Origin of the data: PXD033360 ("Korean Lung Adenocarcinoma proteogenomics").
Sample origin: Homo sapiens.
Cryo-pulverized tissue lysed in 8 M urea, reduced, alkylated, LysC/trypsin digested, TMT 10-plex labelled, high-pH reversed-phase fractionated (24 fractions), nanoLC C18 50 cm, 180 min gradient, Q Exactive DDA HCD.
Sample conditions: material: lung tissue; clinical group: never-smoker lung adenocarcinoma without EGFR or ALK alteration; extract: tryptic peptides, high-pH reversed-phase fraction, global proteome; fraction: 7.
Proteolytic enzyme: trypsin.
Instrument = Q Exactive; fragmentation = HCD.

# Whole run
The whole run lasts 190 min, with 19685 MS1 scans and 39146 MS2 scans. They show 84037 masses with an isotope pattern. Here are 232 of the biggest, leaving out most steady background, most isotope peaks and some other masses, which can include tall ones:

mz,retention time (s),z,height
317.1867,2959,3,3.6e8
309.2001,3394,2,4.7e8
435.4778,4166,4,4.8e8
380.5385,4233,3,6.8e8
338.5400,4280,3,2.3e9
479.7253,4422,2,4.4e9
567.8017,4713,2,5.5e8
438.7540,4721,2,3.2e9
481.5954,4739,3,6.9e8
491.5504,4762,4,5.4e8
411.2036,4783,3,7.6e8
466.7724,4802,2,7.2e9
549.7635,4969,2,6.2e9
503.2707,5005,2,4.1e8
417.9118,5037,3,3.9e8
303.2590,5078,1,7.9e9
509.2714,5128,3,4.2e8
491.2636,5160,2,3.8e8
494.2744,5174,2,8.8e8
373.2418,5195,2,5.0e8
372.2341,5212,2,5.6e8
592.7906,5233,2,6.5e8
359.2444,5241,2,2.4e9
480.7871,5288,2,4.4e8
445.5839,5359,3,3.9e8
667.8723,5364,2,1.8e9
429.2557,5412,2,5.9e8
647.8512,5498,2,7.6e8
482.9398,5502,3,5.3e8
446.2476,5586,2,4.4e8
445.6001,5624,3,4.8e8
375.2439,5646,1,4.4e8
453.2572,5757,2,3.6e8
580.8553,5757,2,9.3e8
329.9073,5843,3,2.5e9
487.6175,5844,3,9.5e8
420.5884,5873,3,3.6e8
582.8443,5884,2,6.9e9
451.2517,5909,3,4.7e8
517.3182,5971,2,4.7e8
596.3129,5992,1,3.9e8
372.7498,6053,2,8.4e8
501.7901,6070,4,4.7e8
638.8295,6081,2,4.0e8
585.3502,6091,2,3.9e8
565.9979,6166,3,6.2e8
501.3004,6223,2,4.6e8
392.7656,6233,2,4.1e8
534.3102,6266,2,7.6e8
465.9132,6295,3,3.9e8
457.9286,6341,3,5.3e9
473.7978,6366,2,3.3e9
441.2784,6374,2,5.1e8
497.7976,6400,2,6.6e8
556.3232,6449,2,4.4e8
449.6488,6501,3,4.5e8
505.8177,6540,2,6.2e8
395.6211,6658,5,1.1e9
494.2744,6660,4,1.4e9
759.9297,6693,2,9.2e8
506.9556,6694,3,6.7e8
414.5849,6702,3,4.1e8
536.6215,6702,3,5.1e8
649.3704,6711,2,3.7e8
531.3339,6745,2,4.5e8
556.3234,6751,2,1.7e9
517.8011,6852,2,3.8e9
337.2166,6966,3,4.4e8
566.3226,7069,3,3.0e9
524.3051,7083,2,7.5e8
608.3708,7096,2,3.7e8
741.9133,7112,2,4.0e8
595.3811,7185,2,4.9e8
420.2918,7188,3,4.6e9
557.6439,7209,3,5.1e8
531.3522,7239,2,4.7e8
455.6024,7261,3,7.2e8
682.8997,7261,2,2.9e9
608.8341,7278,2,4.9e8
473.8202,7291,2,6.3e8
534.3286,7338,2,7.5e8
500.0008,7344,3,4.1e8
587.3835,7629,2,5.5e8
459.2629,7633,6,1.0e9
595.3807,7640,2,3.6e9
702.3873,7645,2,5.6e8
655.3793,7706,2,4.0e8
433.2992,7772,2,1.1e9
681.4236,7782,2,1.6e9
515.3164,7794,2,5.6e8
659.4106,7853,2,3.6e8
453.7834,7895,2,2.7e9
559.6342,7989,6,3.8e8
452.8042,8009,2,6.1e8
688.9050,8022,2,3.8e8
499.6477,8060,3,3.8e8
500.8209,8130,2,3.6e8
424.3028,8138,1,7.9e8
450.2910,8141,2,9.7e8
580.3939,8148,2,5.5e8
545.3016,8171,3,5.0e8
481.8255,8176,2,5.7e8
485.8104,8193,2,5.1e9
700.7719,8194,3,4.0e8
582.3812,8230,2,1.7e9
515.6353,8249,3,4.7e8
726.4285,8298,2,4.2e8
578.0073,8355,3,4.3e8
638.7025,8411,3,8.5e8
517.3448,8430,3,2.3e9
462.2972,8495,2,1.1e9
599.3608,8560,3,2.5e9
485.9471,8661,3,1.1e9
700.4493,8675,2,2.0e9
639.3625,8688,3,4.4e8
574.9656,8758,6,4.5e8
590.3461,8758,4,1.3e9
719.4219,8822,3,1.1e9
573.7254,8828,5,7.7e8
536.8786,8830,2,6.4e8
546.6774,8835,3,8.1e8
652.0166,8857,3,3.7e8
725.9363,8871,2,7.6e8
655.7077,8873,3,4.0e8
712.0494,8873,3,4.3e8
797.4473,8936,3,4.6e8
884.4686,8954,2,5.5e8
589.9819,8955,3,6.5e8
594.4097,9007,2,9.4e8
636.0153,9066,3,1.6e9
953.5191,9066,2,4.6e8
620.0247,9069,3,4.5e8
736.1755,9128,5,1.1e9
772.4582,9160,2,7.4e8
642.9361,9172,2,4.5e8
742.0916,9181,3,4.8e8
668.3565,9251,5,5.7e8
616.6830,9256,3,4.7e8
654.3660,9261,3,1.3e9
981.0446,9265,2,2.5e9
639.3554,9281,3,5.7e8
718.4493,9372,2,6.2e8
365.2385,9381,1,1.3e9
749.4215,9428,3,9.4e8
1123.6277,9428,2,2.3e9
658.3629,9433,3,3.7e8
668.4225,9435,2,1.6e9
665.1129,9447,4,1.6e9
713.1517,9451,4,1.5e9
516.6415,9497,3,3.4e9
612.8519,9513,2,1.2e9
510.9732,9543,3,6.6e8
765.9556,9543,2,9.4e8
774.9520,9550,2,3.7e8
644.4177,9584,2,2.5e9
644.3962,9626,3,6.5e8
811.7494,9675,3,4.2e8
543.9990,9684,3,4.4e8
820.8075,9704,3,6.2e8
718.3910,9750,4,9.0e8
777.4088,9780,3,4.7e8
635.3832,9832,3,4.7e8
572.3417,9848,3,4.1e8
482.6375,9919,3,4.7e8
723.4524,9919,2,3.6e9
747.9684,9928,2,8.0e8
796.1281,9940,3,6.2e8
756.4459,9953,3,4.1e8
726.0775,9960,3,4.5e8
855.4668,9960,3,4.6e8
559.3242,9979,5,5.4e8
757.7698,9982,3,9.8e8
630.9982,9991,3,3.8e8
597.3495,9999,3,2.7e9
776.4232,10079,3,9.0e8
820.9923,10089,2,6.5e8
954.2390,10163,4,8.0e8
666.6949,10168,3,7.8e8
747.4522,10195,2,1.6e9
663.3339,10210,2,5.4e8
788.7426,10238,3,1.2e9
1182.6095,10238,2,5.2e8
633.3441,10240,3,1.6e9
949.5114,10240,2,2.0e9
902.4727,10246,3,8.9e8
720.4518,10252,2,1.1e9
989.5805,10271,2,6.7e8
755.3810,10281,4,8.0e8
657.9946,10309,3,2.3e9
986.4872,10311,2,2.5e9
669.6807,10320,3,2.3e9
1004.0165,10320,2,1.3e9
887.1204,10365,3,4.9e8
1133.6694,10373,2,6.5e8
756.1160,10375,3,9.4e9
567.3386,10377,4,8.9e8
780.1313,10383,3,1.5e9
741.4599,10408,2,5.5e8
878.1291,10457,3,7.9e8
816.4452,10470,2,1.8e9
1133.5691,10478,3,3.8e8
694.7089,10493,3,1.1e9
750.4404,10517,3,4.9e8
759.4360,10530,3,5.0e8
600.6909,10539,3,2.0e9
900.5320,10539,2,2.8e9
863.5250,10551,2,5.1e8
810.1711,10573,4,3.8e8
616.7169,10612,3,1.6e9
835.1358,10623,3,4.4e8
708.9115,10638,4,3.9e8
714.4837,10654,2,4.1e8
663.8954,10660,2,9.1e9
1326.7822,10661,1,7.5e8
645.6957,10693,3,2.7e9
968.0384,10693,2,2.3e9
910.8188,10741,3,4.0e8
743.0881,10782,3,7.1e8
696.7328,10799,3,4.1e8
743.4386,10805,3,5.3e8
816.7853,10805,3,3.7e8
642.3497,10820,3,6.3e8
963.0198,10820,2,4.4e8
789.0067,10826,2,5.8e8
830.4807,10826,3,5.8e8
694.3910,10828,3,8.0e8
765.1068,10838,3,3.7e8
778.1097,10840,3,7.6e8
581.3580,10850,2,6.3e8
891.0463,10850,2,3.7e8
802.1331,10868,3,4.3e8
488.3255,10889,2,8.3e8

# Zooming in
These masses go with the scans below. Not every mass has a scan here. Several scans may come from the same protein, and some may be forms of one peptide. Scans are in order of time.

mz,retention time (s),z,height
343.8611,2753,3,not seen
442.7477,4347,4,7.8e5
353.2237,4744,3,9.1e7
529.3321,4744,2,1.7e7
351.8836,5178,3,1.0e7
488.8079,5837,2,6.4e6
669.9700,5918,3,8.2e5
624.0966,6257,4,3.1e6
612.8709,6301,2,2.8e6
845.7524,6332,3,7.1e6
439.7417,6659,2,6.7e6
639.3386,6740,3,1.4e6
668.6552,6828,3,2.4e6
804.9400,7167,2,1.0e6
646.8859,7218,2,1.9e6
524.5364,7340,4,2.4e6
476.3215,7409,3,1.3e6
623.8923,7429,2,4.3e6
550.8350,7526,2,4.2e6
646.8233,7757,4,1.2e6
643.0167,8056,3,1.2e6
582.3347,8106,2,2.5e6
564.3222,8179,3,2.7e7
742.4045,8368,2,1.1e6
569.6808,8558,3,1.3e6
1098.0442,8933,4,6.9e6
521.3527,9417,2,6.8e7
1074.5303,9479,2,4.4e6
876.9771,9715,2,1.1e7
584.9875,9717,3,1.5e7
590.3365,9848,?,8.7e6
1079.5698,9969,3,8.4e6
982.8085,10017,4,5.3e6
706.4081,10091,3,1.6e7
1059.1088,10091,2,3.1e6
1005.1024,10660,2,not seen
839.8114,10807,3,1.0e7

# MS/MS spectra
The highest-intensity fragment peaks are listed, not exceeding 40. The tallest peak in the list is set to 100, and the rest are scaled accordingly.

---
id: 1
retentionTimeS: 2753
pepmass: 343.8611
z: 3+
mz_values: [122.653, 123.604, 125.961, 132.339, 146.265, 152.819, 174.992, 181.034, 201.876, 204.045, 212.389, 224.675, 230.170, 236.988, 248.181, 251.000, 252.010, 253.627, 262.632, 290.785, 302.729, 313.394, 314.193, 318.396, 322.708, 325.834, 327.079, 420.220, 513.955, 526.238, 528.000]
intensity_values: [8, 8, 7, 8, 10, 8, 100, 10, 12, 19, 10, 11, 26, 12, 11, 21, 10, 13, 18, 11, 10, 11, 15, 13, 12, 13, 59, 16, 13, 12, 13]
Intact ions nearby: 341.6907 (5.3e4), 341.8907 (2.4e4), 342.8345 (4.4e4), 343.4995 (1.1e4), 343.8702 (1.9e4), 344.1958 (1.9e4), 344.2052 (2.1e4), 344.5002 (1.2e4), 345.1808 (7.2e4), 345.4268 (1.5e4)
Best candidate: not identified

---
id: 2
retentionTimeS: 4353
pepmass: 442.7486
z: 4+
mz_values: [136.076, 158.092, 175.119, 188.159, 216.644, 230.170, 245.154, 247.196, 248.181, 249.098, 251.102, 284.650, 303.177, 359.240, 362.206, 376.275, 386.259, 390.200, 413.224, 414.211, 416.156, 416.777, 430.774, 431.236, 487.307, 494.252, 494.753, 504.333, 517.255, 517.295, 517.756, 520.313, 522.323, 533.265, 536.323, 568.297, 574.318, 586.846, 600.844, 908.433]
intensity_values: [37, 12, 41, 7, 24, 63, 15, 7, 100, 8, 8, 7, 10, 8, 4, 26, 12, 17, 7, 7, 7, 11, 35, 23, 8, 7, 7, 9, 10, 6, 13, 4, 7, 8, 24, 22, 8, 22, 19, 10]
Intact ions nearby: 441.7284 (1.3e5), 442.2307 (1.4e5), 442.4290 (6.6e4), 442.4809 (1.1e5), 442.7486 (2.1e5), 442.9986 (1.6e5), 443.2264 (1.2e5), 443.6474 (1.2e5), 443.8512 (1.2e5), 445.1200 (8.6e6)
Best candidate: (tmt)-C(cam)IK(tmt)PNEHQQR, probability 99%
Assignments: 158.092 [y1-17]; 175.119 [y1]; 230.170 [tag ion]; 284.650 [y4^2+]; 303.177 [y2]; 362.206 [a1]; 390.200 [b1]; 413.224 [y3-18]; 414.211 [y3-17]; 430.774 [b3^2+]; 431.236 [y3]; 536.323 [b5^2+]; 568.297 [y4]; 600.844 [b6^2+]; 908.433 [y7]

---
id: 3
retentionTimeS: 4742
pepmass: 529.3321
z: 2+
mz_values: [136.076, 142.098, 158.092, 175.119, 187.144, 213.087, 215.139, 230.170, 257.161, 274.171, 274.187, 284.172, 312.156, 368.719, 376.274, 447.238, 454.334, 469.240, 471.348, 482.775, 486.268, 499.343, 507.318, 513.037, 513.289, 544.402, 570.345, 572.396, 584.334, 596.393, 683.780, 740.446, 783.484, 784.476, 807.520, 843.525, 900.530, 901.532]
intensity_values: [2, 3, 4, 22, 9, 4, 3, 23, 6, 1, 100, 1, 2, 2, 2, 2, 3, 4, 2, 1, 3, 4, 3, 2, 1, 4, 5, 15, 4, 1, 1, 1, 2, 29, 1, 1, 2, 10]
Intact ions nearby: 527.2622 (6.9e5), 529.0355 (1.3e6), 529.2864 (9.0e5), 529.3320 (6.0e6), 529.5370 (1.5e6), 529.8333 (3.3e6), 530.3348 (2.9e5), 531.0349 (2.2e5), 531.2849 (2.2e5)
Best candidate: TIK(tmt)PDVR, probability 85% / something else, probability 15%
Assignments: 158.092 [y1-17]; 175.119 [y1]; 187.144 [a2]; 213.087 [PD internal]; 215.139 [b2]; 230.170 [tag ion]; 257.161 [y2-17]; 274.187 [y2]; 312.156 [PDV internal]; 469.240 [y4-17]; 471.348 [IK(tmt) internal]; 486.268 [y4]; 544.402 [a3]; 570.345 [K(tmt)PD internal]; 572.396 [b3]; 784.476 [b5]; 843.525 [y5]

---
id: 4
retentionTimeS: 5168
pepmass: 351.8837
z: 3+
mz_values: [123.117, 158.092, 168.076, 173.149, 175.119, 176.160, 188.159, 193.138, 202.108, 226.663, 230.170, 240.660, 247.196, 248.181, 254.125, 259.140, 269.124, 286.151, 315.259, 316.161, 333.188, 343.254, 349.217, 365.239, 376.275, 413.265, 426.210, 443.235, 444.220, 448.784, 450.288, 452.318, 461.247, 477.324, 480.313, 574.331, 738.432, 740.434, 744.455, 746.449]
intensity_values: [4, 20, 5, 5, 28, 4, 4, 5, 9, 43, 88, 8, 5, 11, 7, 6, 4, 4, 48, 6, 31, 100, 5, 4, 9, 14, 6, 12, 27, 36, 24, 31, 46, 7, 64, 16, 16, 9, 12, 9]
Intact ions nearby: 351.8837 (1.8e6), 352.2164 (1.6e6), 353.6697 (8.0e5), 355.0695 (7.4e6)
Best candidate: (tmt)-LHIQGTR, probability 99%
Assignments: 158.092 [y1-17]; 175.119 [y1]; 230.170 [tag ion]; 240.660 [b2^2+]; 259.140 [y2-17]; 315.259 [a1]; 316.161 [y3-17]; 333.188 [y3]; 343.254 [b1]; 443.235 [y4-18]; 444.220 [y4-17]; 452.318 [a2]; 461.247 [y4]; 480.313 [b2]; 574.331 [y5]

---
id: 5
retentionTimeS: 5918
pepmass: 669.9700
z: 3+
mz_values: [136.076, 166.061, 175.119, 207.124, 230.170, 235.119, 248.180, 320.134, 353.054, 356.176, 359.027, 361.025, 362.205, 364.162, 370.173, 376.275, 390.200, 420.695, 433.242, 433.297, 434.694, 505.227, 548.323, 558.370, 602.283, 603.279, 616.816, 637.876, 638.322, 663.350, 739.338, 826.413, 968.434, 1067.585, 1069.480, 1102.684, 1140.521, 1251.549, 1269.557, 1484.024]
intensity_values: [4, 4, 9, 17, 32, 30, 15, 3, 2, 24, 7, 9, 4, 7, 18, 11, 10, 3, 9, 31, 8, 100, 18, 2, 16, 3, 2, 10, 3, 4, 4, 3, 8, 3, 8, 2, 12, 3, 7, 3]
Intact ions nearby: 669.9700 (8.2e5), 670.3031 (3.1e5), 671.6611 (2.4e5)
Best candidate: (tmt)-C(cam)DPHEAT(-h2o)C(cam)YDDGK(tmt), probability 85% / something else, probability 15%
Assignments: 136.076 [Y immonium]; 207.124 [PH-28 internal]; 230.170 [tag ion]; 235.119 [PH internal]; 362.205 [a1]; 364.162 [PHE internal]; 370.173 [b4^2+]; 376.275 [y1]; 390.200 [b1]; 433.297 [y2]; 434.694 [b5^2+]; 505.227 [b2]; 548.323 [y3]; 602.283 [b3]; 663.350 [y4]; 739.338 [b4]; 826.413 [y5]; 968.434 [y6-18]; 1069.480 [y7]; 1140.521 [y8]; 1251.549 [y9-18]; 1269.557 [y9]

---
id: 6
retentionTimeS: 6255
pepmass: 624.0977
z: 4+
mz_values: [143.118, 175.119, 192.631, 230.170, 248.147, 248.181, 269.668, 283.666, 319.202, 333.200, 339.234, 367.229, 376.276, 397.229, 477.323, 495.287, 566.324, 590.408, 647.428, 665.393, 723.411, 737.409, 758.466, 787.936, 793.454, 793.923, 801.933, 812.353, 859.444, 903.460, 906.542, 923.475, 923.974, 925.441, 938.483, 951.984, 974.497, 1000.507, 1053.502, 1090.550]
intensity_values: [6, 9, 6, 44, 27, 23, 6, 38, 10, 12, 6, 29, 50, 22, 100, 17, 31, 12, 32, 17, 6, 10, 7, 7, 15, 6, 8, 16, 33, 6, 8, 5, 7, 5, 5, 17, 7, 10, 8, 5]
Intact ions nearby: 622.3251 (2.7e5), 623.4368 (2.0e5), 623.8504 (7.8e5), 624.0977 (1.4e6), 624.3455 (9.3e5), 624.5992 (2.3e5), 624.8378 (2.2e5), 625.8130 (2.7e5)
Best candidate: (tmt)-HQAVQLPREGQEDQGLTK(tmt) selected as M+1, probability 99%
Assignments: 230.170 [tag ion]; 248.147 [b2^2+]; 283.666 [b3^2+]; 333.200 [b4^2+]; 339.234 [a1]; 367.229 [b1]; 376.276 [y1]; 397.229 [b5^2+]; 477.323 [y2]; 495.287 [b2]; 566.324 [b3]; 590.408 [y3]; 647.428 [y4]; 665.393 [b4]; 737.409 [b11^2+]; 758.466 [y5-17]; 793.454 [b5]; 793.923 [y12^2+]; 801.933 [b12^2+]; 859.444 [b13^2+]; 906.542 [b6]; 923.475 [b14^2+]; 923.974 [b14^2+ M+1]; 951.984 [b15^2+]

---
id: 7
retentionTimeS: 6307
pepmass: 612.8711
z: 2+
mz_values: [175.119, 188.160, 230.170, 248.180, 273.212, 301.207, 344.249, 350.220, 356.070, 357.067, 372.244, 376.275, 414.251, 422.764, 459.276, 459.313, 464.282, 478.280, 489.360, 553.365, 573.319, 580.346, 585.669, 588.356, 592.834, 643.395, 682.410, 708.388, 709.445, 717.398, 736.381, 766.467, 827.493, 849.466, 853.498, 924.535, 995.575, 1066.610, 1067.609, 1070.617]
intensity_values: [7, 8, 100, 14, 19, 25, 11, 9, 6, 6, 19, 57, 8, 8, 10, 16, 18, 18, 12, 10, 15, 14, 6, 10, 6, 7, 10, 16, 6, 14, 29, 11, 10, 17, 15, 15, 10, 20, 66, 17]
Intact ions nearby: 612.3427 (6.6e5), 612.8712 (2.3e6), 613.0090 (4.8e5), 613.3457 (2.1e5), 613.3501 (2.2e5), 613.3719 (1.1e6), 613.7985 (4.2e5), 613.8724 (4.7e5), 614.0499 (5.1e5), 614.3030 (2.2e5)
Best candidate: (tmt)-AASGGYIK(tmt), probability 99%
Assignments: 230.170 [tag ion]; 273.212 [a1]; 301.207 [b1]; 344.249 [a2]; 372.244 [b2]; 376.275 [y1]; 459.276 [b3]; 489.360 [y2]; 573.319 [b5]; 708.388 [a6]; 709.445 [y4]; 736.381 [b6]; 766.467 [y5]; 849.466 [b7]; 853.498 [y6]; 924.535 [y7]

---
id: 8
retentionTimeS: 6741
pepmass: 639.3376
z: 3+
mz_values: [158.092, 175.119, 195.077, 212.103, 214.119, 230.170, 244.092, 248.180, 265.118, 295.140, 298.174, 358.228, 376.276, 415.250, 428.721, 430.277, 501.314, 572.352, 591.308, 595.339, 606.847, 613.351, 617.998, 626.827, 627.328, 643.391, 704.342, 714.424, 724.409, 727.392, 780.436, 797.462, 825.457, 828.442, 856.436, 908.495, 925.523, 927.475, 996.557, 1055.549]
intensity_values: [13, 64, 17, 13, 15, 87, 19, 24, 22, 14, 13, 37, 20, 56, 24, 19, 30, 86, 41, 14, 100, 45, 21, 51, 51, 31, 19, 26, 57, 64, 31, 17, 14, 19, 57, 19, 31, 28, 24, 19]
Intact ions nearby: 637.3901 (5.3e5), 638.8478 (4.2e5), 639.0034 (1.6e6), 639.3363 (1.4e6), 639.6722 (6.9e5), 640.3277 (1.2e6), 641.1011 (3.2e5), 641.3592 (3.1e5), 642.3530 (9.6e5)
Best candidate: (tmt)-QGPTNEAQM(ox)AAAAALAR, probability 90%
Assignments: 158.092 [y1-17]; 175.119 [y1]; 214.119 [AAA internal]; 230.170 [tag ion]; 244.092 [NE internal]; 358.228 [b1]; 415.250 [b2]; 430.277 [y4]; 501.314 [y5]; 572.352 [y6]; 595.339 [b4-18]; 613.351 [b4]; 617.998 [precursor-64^3+]; 643.391 [y7]; 714.424 [y8]; 727.392 [b5]; 797.462 [y9-64]; 828.442 [a6]; 856.436 [b6]; 925.523 [y10-64]; 927.475 [b7]; 996.557 [y11-64]

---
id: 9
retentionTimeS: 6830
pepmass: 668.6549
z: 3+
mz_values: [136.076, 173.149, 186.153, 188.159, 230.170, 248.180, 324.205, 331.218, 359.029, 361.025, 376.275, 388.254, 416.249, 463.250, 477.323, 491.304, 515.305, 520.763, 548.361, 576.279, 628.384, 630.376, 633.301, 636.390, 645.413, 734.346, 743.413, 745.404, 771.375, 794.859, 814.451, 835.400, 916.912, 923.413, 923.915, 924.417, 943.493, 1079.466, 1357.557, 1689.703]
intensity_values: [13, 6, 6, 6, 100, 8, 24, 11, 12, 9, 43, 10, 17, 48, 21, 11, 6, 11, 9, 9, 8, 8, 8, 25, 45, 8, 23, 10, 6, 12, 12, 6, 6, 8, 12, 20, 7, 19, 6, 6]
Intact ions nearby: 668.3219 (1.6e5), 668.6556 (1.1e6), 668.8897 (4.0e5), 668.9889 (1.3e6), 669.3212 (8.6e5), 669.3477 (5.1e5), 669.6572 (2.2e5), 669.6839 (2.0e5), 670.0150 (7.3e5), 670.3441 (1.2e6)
Best candidate: (tmt)-WC(cam)GTTEDYDRDK(tmt), probability 99%
Assignments: 136.076 [Y immonium]; 230.170 [tag ion]; 324.205 [y3^2+]; 376.275 [y1]; 388.254 [a1]; 416.249 [b1]; 463.250 [y5^2+]; 491.304 [y2]; 520.763 [y6^2+]; 576.279 [b2]; 630.376 [y3-17]; 633.301 [b3]; 734.346 [b4]; 745.404 [y4-17]; 794.859 [y11^2+]; 835.400 [b5]; 1079.466 [b7]; 1357.557 [b9]

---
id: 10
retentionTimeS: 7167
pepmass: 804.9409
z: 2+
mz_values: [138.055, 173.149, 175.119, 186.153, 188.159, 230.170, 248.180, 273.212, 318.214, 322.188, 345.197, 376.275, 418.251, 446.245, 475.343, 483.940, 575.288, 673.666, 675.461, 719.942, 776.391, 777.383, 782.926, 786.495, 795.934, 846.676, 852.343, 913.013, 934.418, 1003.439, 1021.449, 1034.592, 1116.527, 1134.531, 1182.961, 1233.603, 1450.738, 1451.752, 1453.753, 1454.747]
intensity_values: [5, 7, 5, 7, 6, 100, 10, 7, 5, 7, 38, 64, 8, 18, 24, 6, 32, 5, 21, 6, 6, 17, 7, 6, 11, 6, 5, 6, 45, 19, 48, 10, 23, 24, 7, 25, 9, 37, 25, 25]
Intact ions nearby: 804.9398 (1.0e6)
Best candidate: (tmt)-N(deam)TETEESLVK(tmt), probability 99%
Assignments: 230.170 [tag ion]; 345.197 [b1]; 376.275 [y1]; 418.251 [a2]; 446.245 [b2]; 475.343 [y2]; 575.288 [b3]; 675.461 [y4]; 786.495 [y5-18]; 795.934 [precursor-18^2+]; 934.418 [b6]; 1003.439 [b7-18]; 1021.449 [b7]; 1034.592 [y7]; 1116.527 [b8-18]; 1134.531 [b8]; 1233.603 [b9]

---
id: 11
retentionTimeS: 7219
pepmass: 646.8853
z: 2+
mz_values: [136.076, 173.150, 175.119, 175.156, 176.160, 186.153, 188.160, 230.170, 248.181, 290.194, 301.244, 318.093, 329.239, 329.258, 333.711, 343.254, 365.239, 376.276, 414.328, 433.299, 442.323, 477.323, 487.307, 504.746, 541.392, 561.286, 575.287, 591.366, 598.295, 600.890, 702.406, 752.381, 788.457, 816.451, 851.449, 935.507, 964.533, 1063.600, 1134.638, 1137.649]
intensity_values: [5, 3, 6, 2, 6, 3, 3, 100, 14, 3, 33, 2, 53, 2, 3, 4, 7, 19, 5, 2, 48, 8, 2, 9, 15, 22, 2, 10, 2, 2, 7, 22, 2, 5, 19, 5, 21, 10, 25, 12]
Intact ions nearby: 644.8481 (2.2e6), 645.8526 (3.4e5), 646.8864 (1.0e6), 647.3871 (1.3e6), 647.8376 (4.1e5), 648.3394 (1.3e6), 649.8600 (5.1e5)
Best candidate: (tmt)-VIVC(cam)N(deam)TK(tmt), probability 98%
Assignments: 230.170 [tag ion]; 301.244 [a1]; 329.239 [b1]; 376.276 [y1]; 414.328 [a2]; 442.323 [b2]; 477.323 [y2]; 541.392 [b3]; 752.381 [y4]; 788.457 [a5]; 816.451 [b5]; 851.449 [y5]; 964.533 [y6]

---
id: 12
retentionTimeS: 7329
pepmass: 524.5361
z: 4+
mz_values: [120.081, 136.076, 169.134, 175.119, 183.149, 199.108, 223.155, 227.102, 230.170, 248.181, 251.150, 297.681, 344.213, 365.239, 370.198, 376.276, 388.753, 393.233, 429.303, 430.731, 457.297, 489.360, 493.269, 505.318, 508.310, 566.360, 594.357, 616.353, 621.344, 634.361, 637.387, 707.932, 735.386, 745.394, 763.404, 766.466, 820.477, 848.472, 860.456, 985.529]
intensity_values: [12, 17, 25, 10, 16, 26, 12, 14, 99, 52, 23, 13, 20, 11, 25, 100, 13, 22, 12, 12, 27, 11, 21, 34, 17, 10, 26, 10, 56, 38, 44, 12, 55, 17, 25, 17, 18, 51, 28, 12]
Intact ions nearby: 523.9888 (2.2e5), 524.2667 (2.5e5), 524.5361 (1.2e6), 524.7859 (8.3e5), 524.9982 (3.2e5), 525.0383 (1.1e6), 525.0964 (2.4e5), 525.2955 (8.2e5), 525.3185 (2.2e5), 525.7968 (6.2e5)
Best candidate: (tmt)-YLDNIHLHPEEEK(tmt), probability 99%
Assignments: 136.076 [Y immonium]; 199.108 [PE-28 internal]; 223.155 [IH-28 internal]; 227.102 [PE internal]; 230.170 [tag ion]; 251.150 [IH internal]; 365.239 [a1]; 376.276 [y1]; 393.233 [b1]; 430.731 [y5^2+]; 493.269 [b6^2+]; 505.318 [y2]; 616.353 [y3-18]; 621.344 [b3]; 634.361 [y3]; 735.386 [b4]; 745.394 [y4-18]; 763.404 [y4]; 820.477 [a5]; 848.472 [b5]; 860.456 [y5]; 985.529 [b6]

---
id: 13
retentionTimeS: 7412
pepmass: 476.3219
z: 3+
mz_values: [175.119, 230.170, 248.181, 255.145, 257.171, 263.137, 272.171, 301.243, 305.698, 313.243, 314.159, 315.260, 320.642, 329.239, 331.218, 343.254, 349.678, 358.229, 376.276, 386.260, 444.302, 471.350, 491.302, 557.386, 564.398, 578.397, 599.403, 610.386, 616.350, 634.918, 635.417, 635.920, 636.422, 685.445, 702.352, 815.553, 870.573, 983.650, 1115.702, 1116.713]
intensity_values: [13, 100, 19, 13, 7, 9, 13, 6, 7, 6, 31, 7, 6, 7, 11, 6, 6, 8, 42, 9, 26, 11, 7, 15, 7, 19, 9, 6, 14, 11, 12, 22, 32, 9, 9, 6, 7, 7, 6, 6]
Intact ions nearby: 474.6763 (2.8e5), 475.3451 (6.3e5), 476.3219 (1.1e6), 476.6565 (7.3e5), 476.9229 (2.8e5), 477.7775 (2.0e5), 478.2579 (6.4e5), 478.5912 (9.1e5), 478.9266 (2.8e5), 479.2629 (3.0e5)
Best candidate: (tmt)-TIIQLK(tmt)PR, probability 99%
Assignments: 175.119 [y1]; 230.170 [tag ion]; 255.145 [y2-17]; 272.171 [y2]; 331.218 [b1]; 444.302 [b2]; 557.386 [b3]; 578.397 [b6^2+]; 685.445 [b4]; 870.573 [y5]; 983.650 [y6]

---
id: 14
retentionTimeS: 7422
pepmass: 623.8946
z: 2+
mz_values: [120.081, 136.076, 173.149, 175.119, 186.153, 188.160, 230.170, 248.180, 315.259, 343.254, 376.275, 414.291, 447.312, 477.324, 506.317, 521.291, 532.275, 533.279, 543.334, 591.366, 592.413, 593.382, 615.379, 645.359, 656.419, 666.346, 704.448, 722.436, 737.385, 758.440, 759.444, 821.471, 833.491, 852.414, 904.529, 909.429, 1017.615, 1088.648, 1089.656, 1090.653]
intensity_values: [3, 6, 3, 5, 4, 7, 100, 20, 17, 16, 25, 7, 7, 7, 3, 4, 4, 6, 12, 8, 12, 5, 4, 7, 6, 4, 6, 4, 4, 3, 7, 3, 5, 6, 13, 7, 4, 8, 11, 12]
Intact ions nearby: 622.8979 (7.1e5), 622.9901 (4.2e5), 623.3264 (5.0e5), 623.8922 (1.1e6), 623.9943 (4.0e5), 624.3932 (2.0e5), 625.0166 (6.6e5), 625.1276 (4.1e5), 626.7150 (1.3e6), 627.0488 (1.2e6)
Best candidate: (tmt)-IAELNTK(tmt), probability 99%
Assignments: 230.170 [tag ion]; 315.259 [a1]; 343.254 [b1]; 376.275 [y1]; 414.291 [b2]; 477.324 [y2]; 543.334 [b3]; 591.366 [y3]; 615.379 [precursor-17^2+]; 656.419 [b4]; 704.448 [y4]; 833.491 [y5]; 904.529 [y6]

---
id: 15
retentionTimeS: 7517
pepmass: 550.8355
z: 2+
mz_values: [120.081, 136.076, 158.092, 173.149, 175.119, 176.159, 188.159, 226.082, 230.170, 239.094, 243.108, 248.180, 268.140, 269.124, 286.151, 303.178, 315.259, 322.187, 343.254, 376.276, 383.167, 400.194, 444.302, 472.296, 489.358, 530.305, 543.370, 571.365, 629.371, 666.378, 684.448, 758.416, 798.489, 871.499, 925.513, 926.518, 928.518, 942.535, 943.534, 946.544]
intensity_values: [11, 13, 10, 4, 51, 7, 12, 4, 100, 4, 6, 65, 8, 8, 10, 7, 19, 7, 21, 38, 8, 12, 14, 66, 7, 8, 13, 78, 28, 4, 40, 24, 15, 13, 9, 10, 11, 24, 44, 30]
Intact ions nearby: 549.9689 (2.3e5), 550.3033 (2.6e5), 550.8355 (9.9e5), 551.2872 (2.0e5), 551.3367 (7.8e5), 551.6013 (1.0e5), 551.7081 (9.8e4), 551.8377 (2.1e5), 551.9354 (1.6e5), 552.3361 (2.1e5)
Best candidate: (tmt)-LEVLNQR, probability 99%
Assignments: 158.092 [y1-17]; 175.119 [y1]; 230.170 [tag ion]; 243.108 [NQ internal]; 286.151 [y2-17]; 303.178 [y2]; 315.259 [a1]; 343.254 [b1]; 400.194 [y3-17]; 444.302 [a2]; 472.296 [b2]; 530.305 [y4]; 543.370 [a3]; 571.365 [b3]; 629.371 [y5]; 684.448 [b4]; 758.416 [y6]; 798.489 [b5]

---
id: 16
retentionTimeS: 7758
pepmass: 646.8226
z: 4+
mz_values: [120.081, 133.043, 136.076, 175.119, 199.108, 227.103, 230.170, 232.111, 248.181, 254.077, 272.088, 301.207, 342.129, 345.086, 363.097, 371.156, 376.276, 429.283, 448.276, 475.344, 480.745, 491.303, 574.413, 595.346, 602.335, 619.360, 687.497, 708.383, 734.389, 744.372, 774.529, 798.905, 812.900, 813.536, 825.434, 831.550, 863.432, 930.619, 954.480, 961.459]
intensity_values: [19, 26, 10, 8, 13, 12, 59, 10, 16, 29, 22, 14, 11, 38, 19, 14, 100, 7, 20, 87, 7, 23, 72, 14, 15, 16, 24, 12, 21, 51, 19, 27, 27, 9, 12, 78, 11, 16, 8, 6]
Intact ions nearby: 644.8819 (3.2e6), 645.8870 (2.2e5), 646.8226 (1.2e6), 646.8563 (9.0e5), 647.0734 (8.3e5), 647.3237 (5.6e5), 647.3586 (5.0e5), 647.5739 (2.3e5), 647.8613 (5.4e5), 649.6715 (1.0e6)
Best candidate: (tmt)-AFFTEEYVRDHPEDQDK(tmt), probability 99%
Assignments: 120.081 [F immonium]; 136.076 [Y immonium]; 230.170 [tag ion]; 301.207 [b1]; 342.129 [PED internal]; 376.276 [y1]; 448.276 [b2]; 480.745 [y6^2+]; 491.303 [y2]; 595.346 [b3]; 602.335 [y3-17]; 619.360 [y3]; 734.389 [y4]; 744.372 [b10^2+]; 812.900 [b11^2+]; 825.434 [b5]; 863.432 [y5]; 954.480 [b6]

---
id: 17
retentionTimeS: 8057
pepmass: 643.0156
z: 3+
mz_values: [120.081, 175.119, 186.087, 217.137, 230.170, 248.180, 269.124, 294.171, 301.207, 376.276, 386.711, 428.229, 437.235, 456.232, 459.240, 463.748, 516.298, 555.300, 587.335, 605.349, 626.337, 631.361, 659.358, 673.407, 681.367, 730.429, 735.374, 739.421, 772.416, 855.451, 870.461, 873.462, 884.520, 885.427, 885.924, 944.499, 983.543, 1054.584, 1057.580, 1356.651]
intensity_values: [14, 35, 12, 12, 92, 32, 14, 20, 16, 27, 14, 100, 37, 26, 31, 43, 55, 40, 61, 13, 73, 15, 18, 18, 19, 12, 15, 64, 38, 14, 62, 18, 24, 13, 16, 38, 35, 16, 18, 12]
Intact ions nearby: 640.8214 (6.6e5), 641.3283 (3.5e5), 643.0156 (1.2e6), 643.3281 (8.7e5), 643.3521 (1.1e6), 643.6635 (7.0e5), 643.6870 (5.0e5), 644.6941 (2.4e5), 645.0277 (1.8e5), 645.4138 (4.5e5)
Best candidate: (tmt)-ASQAGQTALMLAVSHGR, probability 99%
Assignments: 175.119 [y1]; 186.087 [GQ internal]; 230.170 [tag ion]; 301.207 [b1]; 456.232 [y4]; 516.298 [b3]; 555.300 [y5]; 587.335 [b4]; 626.337 [y6]; 739.421 [y7]; 772.416 [b6]; 855.451 [b7-18]; 870.461 [y8]; 873.462 [b7]; 944.499 [b8]; 983.543 [y9]; 1054.584 [y10]; 1057.580 [b9]

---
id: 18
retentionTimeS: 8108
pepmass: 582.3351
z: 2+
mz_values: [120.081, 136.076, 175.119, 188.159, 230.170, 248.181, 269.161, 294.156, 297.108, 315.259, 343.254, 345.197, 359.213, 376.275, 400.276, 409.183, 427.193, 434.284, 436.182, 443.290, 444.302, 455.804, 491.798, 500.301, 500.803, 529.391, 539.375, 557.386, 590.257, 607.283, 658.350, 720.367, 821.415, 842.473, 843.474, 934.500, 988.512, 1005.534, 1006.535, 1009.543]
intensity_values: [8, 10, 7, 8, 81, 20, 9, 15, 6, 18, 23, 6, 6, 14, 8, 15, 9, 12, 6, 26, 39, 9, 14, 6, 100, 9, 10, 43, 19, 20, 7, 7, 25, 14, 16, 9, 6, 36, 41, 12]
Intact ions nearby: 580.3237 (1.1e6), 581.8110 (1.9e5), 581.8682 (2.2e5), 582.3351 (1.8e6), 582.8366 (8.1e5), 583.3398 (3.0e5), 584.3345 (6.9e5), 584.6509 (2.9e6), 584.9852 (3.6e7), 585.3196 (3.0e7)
Best candidate: (tmt)-ITLPGRDY, probability 80% / something else, probability 20%
Assignments: 136.076 [Y immonium]; 230.170 [tag ion]; 297.108 [y2]; 315.259 [a1]; 343.254 [b1]; 434.284 [b6^2+]; 436.182 [y3-17]; 444.302 [b2]; 491.798 [b7^2+]; 529.391 [a3]; 539.375 [b3-18]; 557.386 [b3]; 590.257 [y5-17]; 607.283 [y5]; 720.367 [y6]; 821.415 [y7]

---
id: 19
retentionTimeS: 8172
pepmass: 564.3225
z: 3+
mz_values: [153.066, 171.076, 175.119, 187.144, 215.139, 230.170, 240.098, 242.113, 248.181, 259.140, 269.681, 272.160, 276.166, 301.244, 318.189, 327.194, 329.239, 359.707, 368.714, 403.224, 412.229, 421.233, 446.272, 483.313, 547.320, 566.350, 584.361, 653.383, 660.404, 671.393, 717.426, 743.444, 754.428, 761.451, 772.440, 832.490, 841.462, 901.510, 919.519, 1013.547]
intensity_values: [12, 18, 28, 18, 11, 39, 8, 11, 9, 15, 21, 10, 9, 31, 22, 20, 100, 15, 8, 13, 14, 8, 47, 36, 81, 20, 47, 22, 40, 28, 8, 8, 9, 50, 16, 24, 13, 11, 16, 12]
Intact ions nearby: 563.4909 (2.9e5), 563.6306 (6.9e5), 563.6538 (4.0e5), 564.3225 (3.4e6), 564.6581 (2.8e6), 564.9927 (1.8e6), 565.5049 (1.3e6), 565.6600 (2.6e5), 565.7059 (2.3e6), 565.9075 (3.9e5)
Best candidate: (tmt)-VPGTSTSATLTGLTR, probability 99%
Assignments: 175.119 [y1]; 187.144 [TL-28 internal]; 215.139 [TL internal]; 230.170 [tag ion]; 259.140 [y2-17]; 272.160 [LTG internal]; 276.166 [y2]; 301.244 [a1]; 329.239 [b1]; 446.272 [y4]; 483.313 [b3]; 547.320 [y5]; 566.350 [b4-18]; 584.361 [b4]; 653.383 [b5-18]; 660.404 [y6]; 671.393 [b5]; 743.444 [y7-18]; 754.428 [b6-18]; 761.451 [y7]; 772.440 [b6]; 832.490 [y8]; 841.462 [b7-18]; 901.510 [y9-18]; 919.519 [y9]; 1013.547 [b9-18]

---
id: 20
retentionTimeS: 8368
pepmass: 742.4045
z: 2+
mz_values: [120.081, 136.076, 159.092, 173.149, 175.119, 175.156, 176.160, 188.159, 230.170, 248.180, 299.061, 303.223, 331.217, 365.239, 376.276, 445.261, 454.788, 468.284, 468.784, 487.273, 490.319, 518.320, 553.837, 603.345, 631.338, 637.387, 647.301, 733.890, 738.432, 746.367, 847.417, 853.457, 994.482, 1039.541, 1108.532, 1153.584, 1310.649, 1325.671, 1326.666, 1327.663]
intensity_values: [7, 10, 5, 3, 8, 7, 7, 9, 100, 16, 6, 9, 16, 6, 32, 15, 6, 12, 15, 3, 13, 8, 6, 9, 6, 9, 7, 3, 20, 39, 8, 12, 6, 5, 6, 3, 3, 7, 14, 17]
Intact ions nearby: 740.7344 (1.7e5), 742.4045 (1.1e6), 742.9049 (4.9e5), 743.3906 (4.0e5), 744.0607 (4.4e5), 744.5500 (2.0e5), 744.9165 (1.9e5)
Best candidate: (tmt)-TNWDTFNK(tmt), probability 90%
Assignments: 120.081 [F immonium]; 159.092 [W immonium]; 230.170 [tag ion]; 303.223 [a1]; 331.217 [b1]; 376.276 [y1]; 445.261 [b2]; 490.319 [y2]; 603.345 [a3]; 631.338 [b3]; 637.387 [y3]; 733.890 [precursor-17^2+]; 738.432 [y4]; 746.367 [b4]; 847.417 [b5]; 853.457 [y5]; 994.482 [b6]; 1039.541 [y6]; 1108.532 [b7]; 1153.584 [y7]

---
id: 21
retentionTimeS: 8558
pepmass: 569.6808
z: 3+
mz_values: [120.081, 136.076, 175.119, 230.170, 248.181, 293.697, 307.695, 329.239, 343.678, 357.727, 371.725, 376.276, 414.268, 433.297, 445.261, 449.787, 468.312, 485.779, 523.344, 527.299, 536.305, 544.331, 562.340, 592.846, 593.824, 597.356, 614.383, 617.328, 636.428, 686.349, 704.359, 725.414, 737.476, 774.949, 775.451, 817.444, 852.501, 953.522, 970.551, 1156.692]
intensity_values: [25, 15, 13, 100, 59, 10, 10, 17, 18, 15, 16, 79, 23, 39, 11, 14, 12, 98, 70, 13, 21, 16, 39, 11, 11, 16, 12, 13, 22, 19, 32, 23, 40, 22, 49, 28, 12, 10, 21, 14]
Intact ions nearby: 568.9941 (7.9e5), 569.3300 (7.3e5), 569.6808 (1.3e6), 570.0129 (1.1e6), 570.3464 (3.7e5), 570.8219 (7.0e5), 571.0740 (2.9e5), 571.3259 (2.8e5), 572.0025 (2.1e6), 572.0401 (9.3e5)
Best candidate: (tmt)-VREQIDTLFK(tmt), probability 99%
Assignments: 120.081 [F immonium]; 230.170 [tag ion]; 307.695 [b3^2+]; 329.239 [b1]; 371.725 [b4^2+]; 376.276 [y1]; 468.312 [b2-17]; 485.779 [b6^2+]; 523.344 [y2]; 527.299 [b7-18^2+]; 536.305 [b7^2+]; 592.846 [b8^2+]; 597.356 [b3-17]; 614.383 [b3]; 636.428 [y3]; 725.414 [b4-17]; 737.476 [y4]; 852.501 [y5]; 953.522 [b6-17]; 970.551 [b6]

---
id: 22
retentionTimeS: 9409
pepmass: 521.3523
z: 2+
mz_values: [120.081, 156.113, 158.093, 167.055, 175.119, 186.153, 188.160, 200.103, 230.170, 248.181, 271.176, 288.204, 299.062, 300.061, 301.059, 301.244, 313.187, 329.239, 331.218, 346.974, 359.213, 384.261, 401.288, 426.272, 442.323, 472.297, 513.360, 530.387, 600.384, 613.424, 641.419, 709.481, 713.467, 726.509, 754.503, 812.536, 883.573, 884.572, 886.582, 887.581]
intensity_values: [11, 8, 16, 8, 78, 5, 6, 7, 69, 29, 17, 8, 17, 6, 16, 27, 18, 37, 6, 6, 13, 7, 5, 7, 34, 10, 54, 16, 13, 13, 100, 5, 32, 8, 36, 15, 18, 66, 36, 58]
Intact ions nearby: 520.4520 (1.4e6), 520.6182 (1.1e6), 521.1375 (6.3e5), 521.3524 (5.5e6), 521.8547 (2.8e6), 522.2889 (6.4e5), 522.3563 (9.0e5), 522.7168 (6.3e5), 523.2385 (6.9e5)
Best candidate: (tmt)-VLAQLLR, probability 99%
Assignments: 158.093 [y1-17]; 175.119 [y1]; 200.103 [AQ internal]; 230.170 [tag ion]; 271.176 [y2-17]; 288.204 [y2]; 301.244 [a1]; 313.187 [LAQ internal]; 329.239 [b1]; 384.261 [y3-17]; 401.288 [y3]; 426.272 [LAQL internal]; 442.323 [b2]; 513.360 [b3]; 600.384 [y5]; 613.424 [a4]; 641.419 [b4]; 713.467 [y6]; 726.509 [a5]; 754.503 [b5]

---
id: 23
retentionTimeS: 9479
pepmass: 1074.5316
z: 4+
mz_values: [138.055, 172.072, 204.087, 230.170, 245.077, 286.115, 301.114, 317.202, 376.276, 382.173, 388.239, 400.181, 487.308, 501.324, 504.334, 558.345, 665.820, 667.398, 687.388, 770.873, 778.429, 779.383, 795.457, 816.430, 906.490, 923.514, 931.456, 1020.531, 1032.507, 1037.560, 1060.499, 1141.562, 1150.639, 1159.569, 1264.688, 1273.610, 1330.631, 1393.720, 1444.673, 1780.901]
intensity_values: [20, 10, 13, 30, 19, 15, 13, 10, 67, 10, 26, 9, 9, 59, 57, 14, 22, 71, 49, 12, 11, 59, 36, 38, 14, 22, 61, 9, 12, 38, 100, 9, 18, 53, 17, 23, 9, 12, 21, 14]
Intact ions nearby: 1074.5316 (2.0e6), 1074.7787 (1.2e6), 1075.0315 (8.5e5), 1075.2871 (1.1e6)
Best candidate: (tmt)-SAIGEEDEVNGNLLETDVDGQVGTTQENLNQQYQK(tmt) selected as M+1, probability 98%
Assignments: 172.072 [NG internal]; 230.170 [tag ion]; 245.077 [ED internal]; 286.115 [NGN internal]; 301.114 [DGQ internal]; 317.202 [b1]; 376.276 [y1]; 388.239 [b2]; 400.181 [EVNG internal]; 487.308 [y2-17]; 501.324 [b3]; 504.334 [y2]; 558.345 [b4]; 667.398 [y3]; 687.388 [b5]; 778.429 [y4-17]; 795.457 [y4]; 816.430 [b6]; 906.490 [y5-17]; 923.514 [y5]; 931.456 [b7]; 1020.531 [y6-17]; 1032.507 [a8]; 1037.560 [y6]; 1060.499 [b8]; 1141.562 [b9-18]; 1150.639 [y7]; 1159.569 [b9]; 1264.688 [y8]; 1273.610 [b10]; 1330.631 [b11]; 1393.720 [y9]; 1444.673 [b12]; 1780.901 [y13]

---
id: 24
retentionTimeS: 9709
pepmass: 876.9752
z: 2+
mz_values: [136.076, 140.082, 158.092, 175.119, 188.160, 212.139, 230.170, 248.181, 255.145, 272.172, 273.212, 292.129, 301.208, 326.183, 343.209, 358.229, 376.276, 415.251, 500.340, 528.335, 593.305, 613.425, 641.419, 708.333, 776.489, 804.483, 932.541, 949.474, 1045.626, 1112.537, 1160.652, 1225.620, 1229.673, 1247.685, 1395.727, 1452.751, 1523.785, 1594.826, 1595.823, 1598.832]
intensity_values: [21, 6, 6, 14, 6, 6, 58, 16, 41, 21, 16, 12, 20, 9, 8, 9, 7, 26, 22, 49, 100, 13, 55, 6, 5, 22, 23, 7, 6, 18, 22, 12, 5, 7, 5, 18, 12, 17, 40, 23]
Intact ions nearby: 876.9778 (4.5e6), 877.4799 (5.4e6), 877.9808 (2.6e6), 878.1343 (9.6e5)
Best candidate: (tmt)-AGGLIYQLDSYAPR, probability 99%
Assignments: 136.076 [Y immonium]; 158.092 [y1-17]; 175.119 [y1]; 230.170 [tag ion]; 255.145 [y2-17]; 272.172 [y2]; 273.212 [a1]; 292.129 [YQ internal]; 301.208 [b1]; 326.183 [y3-17]; 343.209 [y3]; 358.229 [b2]; 415.251 [b3]; 500.340 [a4]; 528.335 [b4]; 593.305 [y5]; 613.425 [a5]; 641.419 [b5]; 708.333 [y6]; 776.489 [a6]; 804.483 [b6]; 932.541 [b7]; 949.474 [y8]; 1045.626 [b8]; 1112.537 [y9]; 1160.652 [b9]; 1225.620 [y10]; 1229.673 [b10-18]; 1247.685 [b10]; 1395.727 [y12]; 1452.751 [y13]

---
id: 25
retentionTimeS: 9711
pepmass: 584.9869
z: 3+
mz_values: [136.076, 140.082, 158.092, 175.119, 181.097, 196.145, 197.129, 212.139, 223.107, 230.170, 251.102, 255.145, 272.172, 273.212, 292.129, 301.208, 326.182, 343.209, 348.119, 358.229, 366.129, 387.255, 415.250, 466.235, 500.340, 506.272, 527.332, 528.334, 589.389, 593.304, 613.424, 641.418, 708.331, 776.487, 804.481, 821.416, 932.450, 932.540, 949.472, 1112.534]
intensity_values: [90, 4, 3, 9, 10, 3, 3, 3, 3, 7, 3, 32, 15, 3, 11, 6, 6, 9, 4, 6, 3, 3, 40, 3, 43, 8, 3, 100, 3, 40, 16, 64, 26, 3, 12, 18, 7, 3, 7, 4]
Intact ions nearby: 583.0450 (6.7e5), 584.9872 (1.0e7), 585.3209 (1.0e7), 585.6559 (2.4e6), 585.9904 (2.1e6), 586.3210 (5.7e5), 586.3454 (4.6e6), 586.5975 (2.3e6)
The same neutral mass as scan 24, at another charge and at about the same time. The peaks in common include that scan's b7, y1, y2, y3, y5, y6, y8 and y9.
Best candidate: (tmt)-AGGLIYQLDSYAPR, probability 99%
Assignments: 136.076 [Y immonium]; 158.092 [y1-17]; 175.119 [y1]; 223.107 [SY-28 internal]; 230.170 [tag ion]; 251.102 [SY internal]; 255.145 [y2-17]; 272.172 [y2]; 273.212 [a1]; 292.129 [YQ internal]; 301.208 [b1]; 326.182 [y3-17]; 343.209 [y3]; 348.119 [DSY-18 internal]; 358.229 [b2]; 366.129 [DSY internal]; 387.255 [a3]; 415.250 [b3]; 466.235 [y8-18^2+]; 500.340 [a4]; 506.272 [y4]; 528.334 [b4]; 593.304 [y5]; 613.424 [a5]; 641.418 [b5]; 708.331 [y6]; 776.487 [a6]; 804.481 [b6]; 821.416 [y7]; 932.450 [y8-17]; 932.540 [b7]; 949.472 [y8]; 1112.534 [y9]

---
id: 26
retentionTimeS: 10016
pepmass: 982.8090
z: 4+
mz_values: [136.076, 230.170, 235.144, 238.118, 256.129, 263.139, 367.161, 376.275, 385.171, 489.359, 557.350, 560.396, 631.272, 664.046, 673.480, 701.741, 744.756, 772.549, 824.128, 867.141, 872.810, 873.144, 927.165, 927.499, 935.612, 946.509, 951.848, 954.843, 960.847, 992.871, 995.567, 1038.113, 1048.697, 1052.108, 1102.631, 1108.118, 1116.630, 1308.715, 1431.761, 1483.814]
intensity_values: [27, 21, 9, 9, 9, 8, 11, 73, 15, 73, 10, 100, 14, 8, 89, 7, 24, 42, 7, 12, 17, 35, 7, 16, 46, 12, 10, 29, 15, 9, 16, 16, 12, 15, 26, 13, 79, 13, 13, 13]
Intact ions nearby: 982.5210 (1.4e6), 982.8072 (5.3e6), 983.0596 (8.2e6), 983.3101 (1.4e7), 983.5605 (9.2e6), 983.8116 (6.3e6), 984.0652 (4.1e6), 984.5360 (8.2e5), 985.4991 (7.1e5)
Best candidate: (tmt)-EVVPRPRPGVTEATITGLEPGTEYTIYVIALK(tmt), probability 90%
Assignments: 136.076 [Y immonium]; 230.170 [tag ion]; 235.144 [YV-28 internal]; 238.118 [PGT-18 internal]; 256.129 [PGT internal]; 263.139 [YV internal]; 376.275 [y1]; 385.171 [EPGT internal]; 489.359 [y2]; 557.350 [b3]; 560.396 [y3]; 664.046 [b17^3+]; 673.480 [y4]; 701.741 [b18^3+]; 744.756 [b19^3+]; 772.549 [y5]; 872.810 [b23^3+]; 873.144 [b23^3+ M+1]; 927.165 [b24^3+]; 927.499 [b24^3+ M+1]; 935.612 [y6]; 960.847 [b25^3+]; 995.567 [b17^2+]; 1048.697 [y7]; 1052.108 [b18^2+]; 1108.118 [b19-17^2+]; 1116.630 [b19^2+]; 1308.715 [b23^2+]; 1431.761 [b25-18^2+]

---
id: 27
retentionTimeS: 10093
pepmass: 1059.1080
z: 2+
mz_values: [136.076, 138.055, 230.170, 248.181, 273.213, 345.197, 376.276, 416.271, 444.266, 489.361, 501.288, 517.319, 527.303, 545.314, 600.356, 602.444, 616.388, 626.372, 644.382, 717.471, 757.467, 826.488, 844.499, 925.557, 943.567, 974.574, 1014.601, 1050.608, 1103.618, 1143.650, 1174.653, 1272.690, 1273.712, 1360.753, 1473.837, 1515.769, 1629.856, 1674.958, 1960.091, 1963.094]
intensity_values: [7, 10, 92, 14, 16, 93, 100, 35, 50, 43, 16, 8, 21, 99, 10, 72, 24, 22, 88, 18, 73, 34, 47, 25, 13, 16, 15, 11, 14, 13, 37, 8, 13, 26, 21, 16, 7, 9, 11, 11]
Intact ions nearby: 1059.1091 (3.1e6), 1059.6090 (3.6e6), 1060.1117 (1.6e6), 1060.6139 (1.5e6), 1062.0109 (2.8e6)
Best candidate: (tmt)-DVTVLSVAEEQDLLK(tmt), probability 99%
Assignments: 230.170 [tag ion]; 345.197 [b1]; 376.276 [y1]; 416.271 [a2]; 444.266 [b2]; 489.361 [y2]; 517.319 [a3]; 527.303 [b3-18]; 545.314 [b3]; 602.444 [y3]; 616.388 [a4]; 626.372 [b4-18]; 644.382 [b4]; 717.471 [y4]; 757.467 [b5]; 826.488 [b6-18]; 844.499 [b6]; 925.557 [b7-18]; 943.567 [b7]; 974.574 [y6]; 1014.601 [b8]; 1103.618 [y7]; 1143.650 [b9]; 1174.653 [y8]; 1272.690 [b10]; 1273.712 [y9]; 1360.753 [y10]; 1473.837 [y11]; 1515.769 [b12]

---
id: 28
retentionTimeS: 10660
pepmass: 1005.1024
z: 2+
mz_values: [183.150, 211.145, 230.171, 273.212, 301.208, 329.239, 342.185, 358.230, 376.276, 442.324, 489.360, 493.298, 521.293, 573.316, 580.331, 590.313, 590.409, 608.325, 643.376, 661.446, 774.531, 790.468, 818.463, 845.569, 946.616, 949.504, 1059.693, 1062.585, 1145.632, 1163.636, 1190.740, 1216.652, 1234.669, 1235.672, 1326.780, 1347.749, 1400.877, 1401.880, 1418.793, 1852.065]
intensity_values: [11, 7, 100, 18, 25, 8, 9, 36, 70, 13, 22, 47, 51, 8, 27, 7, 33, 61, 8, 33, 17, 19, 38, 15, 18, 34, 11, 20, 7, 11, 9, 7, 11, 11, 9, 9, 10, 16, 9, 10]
Best candidate: (tmt)-AGYSPIMLTALATLK(tmt) selected as M+1, probability 99%
Assignments: 183.150 [PI-28 internal]; 211.145 [PI internal]; 230.171 [tag ion]; 273.212 [a1]; 301.208 [b1]; 342.185 [PIM internal]; 358.230 [b2]; 376.276 [y1]; 489.360 [y2]; 493.298 [a3]; 521.293 [b3]; 580.331 [a4]; 590.313 [b4-18]; 590.409 [y3]; 608.325 [b4]; 661.446 [y4]; 774.531 [y5]; 790.468 [a6]; 818.463 [b6]; 845.569 [y6]; 946.616 [y7]; 949.504 [b7]; 1059.693 [y8]; 1062.585 [b8]; 1145.632 [b9-18]; 1163.636 [b9]; 1190.740 [y9]; 1216.652 [b10-18]; 1234.669 [b10]; 1235.672 [b10 M+1]; 1347.749 [b11]; 1400.877 [y11]; 1401.880 [y11 M+1]; 1418.793 [b12]

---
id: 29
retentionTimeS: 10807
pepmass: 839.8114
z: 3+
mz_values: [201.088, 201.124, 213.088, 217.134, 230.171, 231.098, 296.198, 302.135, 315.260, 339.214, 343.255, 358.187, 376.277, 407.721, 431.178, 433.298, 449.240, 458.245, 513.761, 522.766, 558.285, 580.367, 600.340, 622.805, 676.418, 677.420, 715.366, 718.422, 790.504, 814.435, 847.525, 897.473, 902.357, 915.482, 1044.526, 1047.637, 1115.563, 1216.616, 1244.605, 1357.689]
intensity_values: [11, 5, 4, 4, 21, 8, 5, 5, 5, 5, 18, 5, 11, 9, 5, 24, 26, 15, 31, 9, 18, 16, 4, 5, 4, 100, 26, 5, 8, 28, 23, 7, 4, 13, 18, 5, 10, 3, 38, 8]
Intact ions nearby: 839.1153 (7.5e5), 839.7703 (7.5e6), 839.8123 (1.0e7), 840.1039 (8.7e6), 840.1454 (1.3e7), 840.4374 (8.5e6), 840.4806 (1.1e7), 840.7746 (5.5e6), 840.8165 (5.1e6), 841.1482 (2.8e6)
Best candidate: (tmt)-IPC(cam)DVTEAEIISLGLPFGK(tmt), probability 90%
Assignments: 201.088 [EA internal]; 201.124 [VT internal]; 213.088 [TE-18 internal]; 230.171 [tag ion]; 231.098 [TE internal]; 302.135 [TEA internal]; 315.260 [a1]; 339.214 [y4^2+]; 343.255 [b1]; 376.277 [y1]; 431.178 [TEAE internal]; 433.298 [y2]; 580.367 [y3]; 600.340 [b3]; 677.420 [y4]; 715.366 [b4]; 790.504 [y5]; 814.435 [b5]; 847.525 [y6]; 897.473 [b6-18]; 915.482 [b6]; 1044.526 [b7]; 1047.637 [y8]; 1115.563 [b8]; 1216.616 [a9]; 1244.605 [b9]; 1357.689 [b10]

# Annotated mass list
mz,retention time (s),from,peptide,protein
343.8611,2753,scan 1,unassigned,-
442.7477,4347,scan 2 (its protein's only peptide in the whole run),(tmt)-C(cam)IK(tmt)PNEHQQR,MYO1A (rests on one peptide)
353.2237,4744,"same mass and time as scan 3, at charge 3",TIK(tmt)PDVR,FN1
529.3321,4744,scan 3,TIK(tmt)PDVR,FN1
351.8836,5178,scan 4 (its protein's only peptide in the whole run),(tmt)-LHIQGTR,SLC25A46 (rests on one peptide)
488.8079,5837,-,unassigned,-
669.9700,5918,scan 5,(tmt)-C(cam)DPHEAT(-h2o)C(cam)YDDGK(tmt),FN1
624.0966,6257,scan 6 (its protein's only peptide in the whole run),(tmt)-HQAVQLPREGQEDQGLTK(tmt) selected as M+1,PTBP3 (rests on one peptide)
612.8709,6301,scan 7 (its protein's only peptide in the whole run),(tmt)-AASGGYIK(tmt),SNAP23 (rests on one peptide)
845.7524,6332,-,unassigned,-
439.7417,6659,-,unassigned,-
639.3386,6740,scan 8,(tmt)-QGPTNEAQM(ox)AAAAALAR,UBXN6
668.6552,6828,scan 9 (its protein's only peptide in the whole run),(tmt)-WC(cam)GTTEDYDRDK(tmt),MMP2 (rests on one peptide)
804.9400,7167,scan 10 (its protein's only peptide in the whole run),(tmt)-N(deam)TETEESLVK(tmt),GUK1 (rests on one peptide)
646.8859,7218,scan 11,(tmt)-VIVC(cam)N(deam)TK(tmt),LGALS3
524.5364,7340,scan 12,(tmt)-YLDNIHLHPEEEK(tmt),UBXN6
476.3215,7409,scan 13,(tmt)-TIIQLK(tmt)PR,DST
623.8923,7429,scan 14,(tmt)-IAELNTK(tmt),DST
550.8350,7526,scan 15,(tmt)-LEVLNQR,DST
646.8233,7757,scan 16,(tmt)-AFFTEEYVRDHPEDQDK(tmt),DOCK2
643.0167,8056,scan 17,(tmt)-ASQAGQTALMLAVSHGR,KANK2 (or a close relative)
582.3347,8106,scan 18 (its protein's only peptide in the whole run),(tmt)-ITLPGRDY (uncertain),"CALML4, if the peptide is right (rests on one peptide)"
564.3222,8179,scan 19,(tmt)-VPGTSTSATLTGLTR,FN1
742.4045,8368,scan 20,(tmt)-TNWDTFNK(tmt),DST
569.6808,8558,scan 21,(tmt)-VREQIDTLFK(tmt),CEBPZ
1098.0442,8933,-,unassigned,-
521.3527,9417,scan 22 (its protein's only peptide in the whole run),(tmt)-VLAQLLR,PCSK1N (or a close relative) (rests on one peptide)
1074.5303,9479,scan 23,(tmt)-SAIGEEDEVNGNLLETDVDGQVGTTQENLNQQYQK(tmt) selected as M+1,DST
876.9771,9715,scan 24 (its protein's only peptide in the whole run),(tmt)-AGGLIYQLDSYAPR,TRAPPC4 (rests on one peptide)
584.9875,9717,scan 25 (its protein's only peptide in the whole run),(tmt)-AGGLIYQLDSYAPR,TRAPPC4 (rests on one peptide)
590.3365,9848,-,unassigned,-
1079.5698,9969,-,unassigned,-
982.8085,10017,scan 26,(tmt)-EVVPRPRPGVTEATITGLEPGTEYTIYVIALK(tmt),FN1
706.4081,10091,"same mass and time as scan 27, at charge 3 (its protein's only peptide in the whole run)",(tmt)-DVTVLSVAEEQDLLK(tmt),ZNF638 (rests on one peptide)
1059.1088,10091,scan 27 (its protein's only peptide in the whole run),(tmt)-DVTVLSVAEEQDLLK(tmt),ZNF638 (rests on one peptide)
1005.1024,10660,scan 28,(tmt)-AGYSPIMLTALATLK(tmt) selected as M+1,KANK2
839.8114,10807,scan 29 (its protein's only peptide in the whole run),(tmt)-IPC(cam)DVTEAEIISLGLPFGK(tmt),PTBP3 (rests on one peptide)

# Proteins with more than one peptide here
- Scans 3, 5, 19 and 26: 4 peptides of Fibronectin (FN1, P02751). These scans cover residues 1951-1957, 2037-2068, 2241-2255 and 2379-2391 of its 2477 residues.
- Scans 6 and 29: 2 peptides of Polypyrimidine tract-binding protein 3 (PTBP3, O95758). These scans cover residues 66-84 and 432-449 of its 552 residues.
- Scans 8 and 12: 2 peptides of UBX domain-containing protein 6 (UBXN6, Q9BZV1). These scans cover residues 46-62 and 181-193 of its 441 residues.
- Scans 13, 14, 15, 20 and 23: 5 peptides of Dystonin (DST, Q03001). These scans cover residues 873-880, 3818-3852, 4505-4511, 4934-4941 and 6460-6466 of its 7570 residues.
- Scans 17 and 28: 2 peptides of KN motif and ankyrin repeat domain-containing protein 2 (KANK2, Q63ZY3). These scans cover residues 700-714 and 735-751 of its 851 residues. 1 of the peptides could also come from a close relative.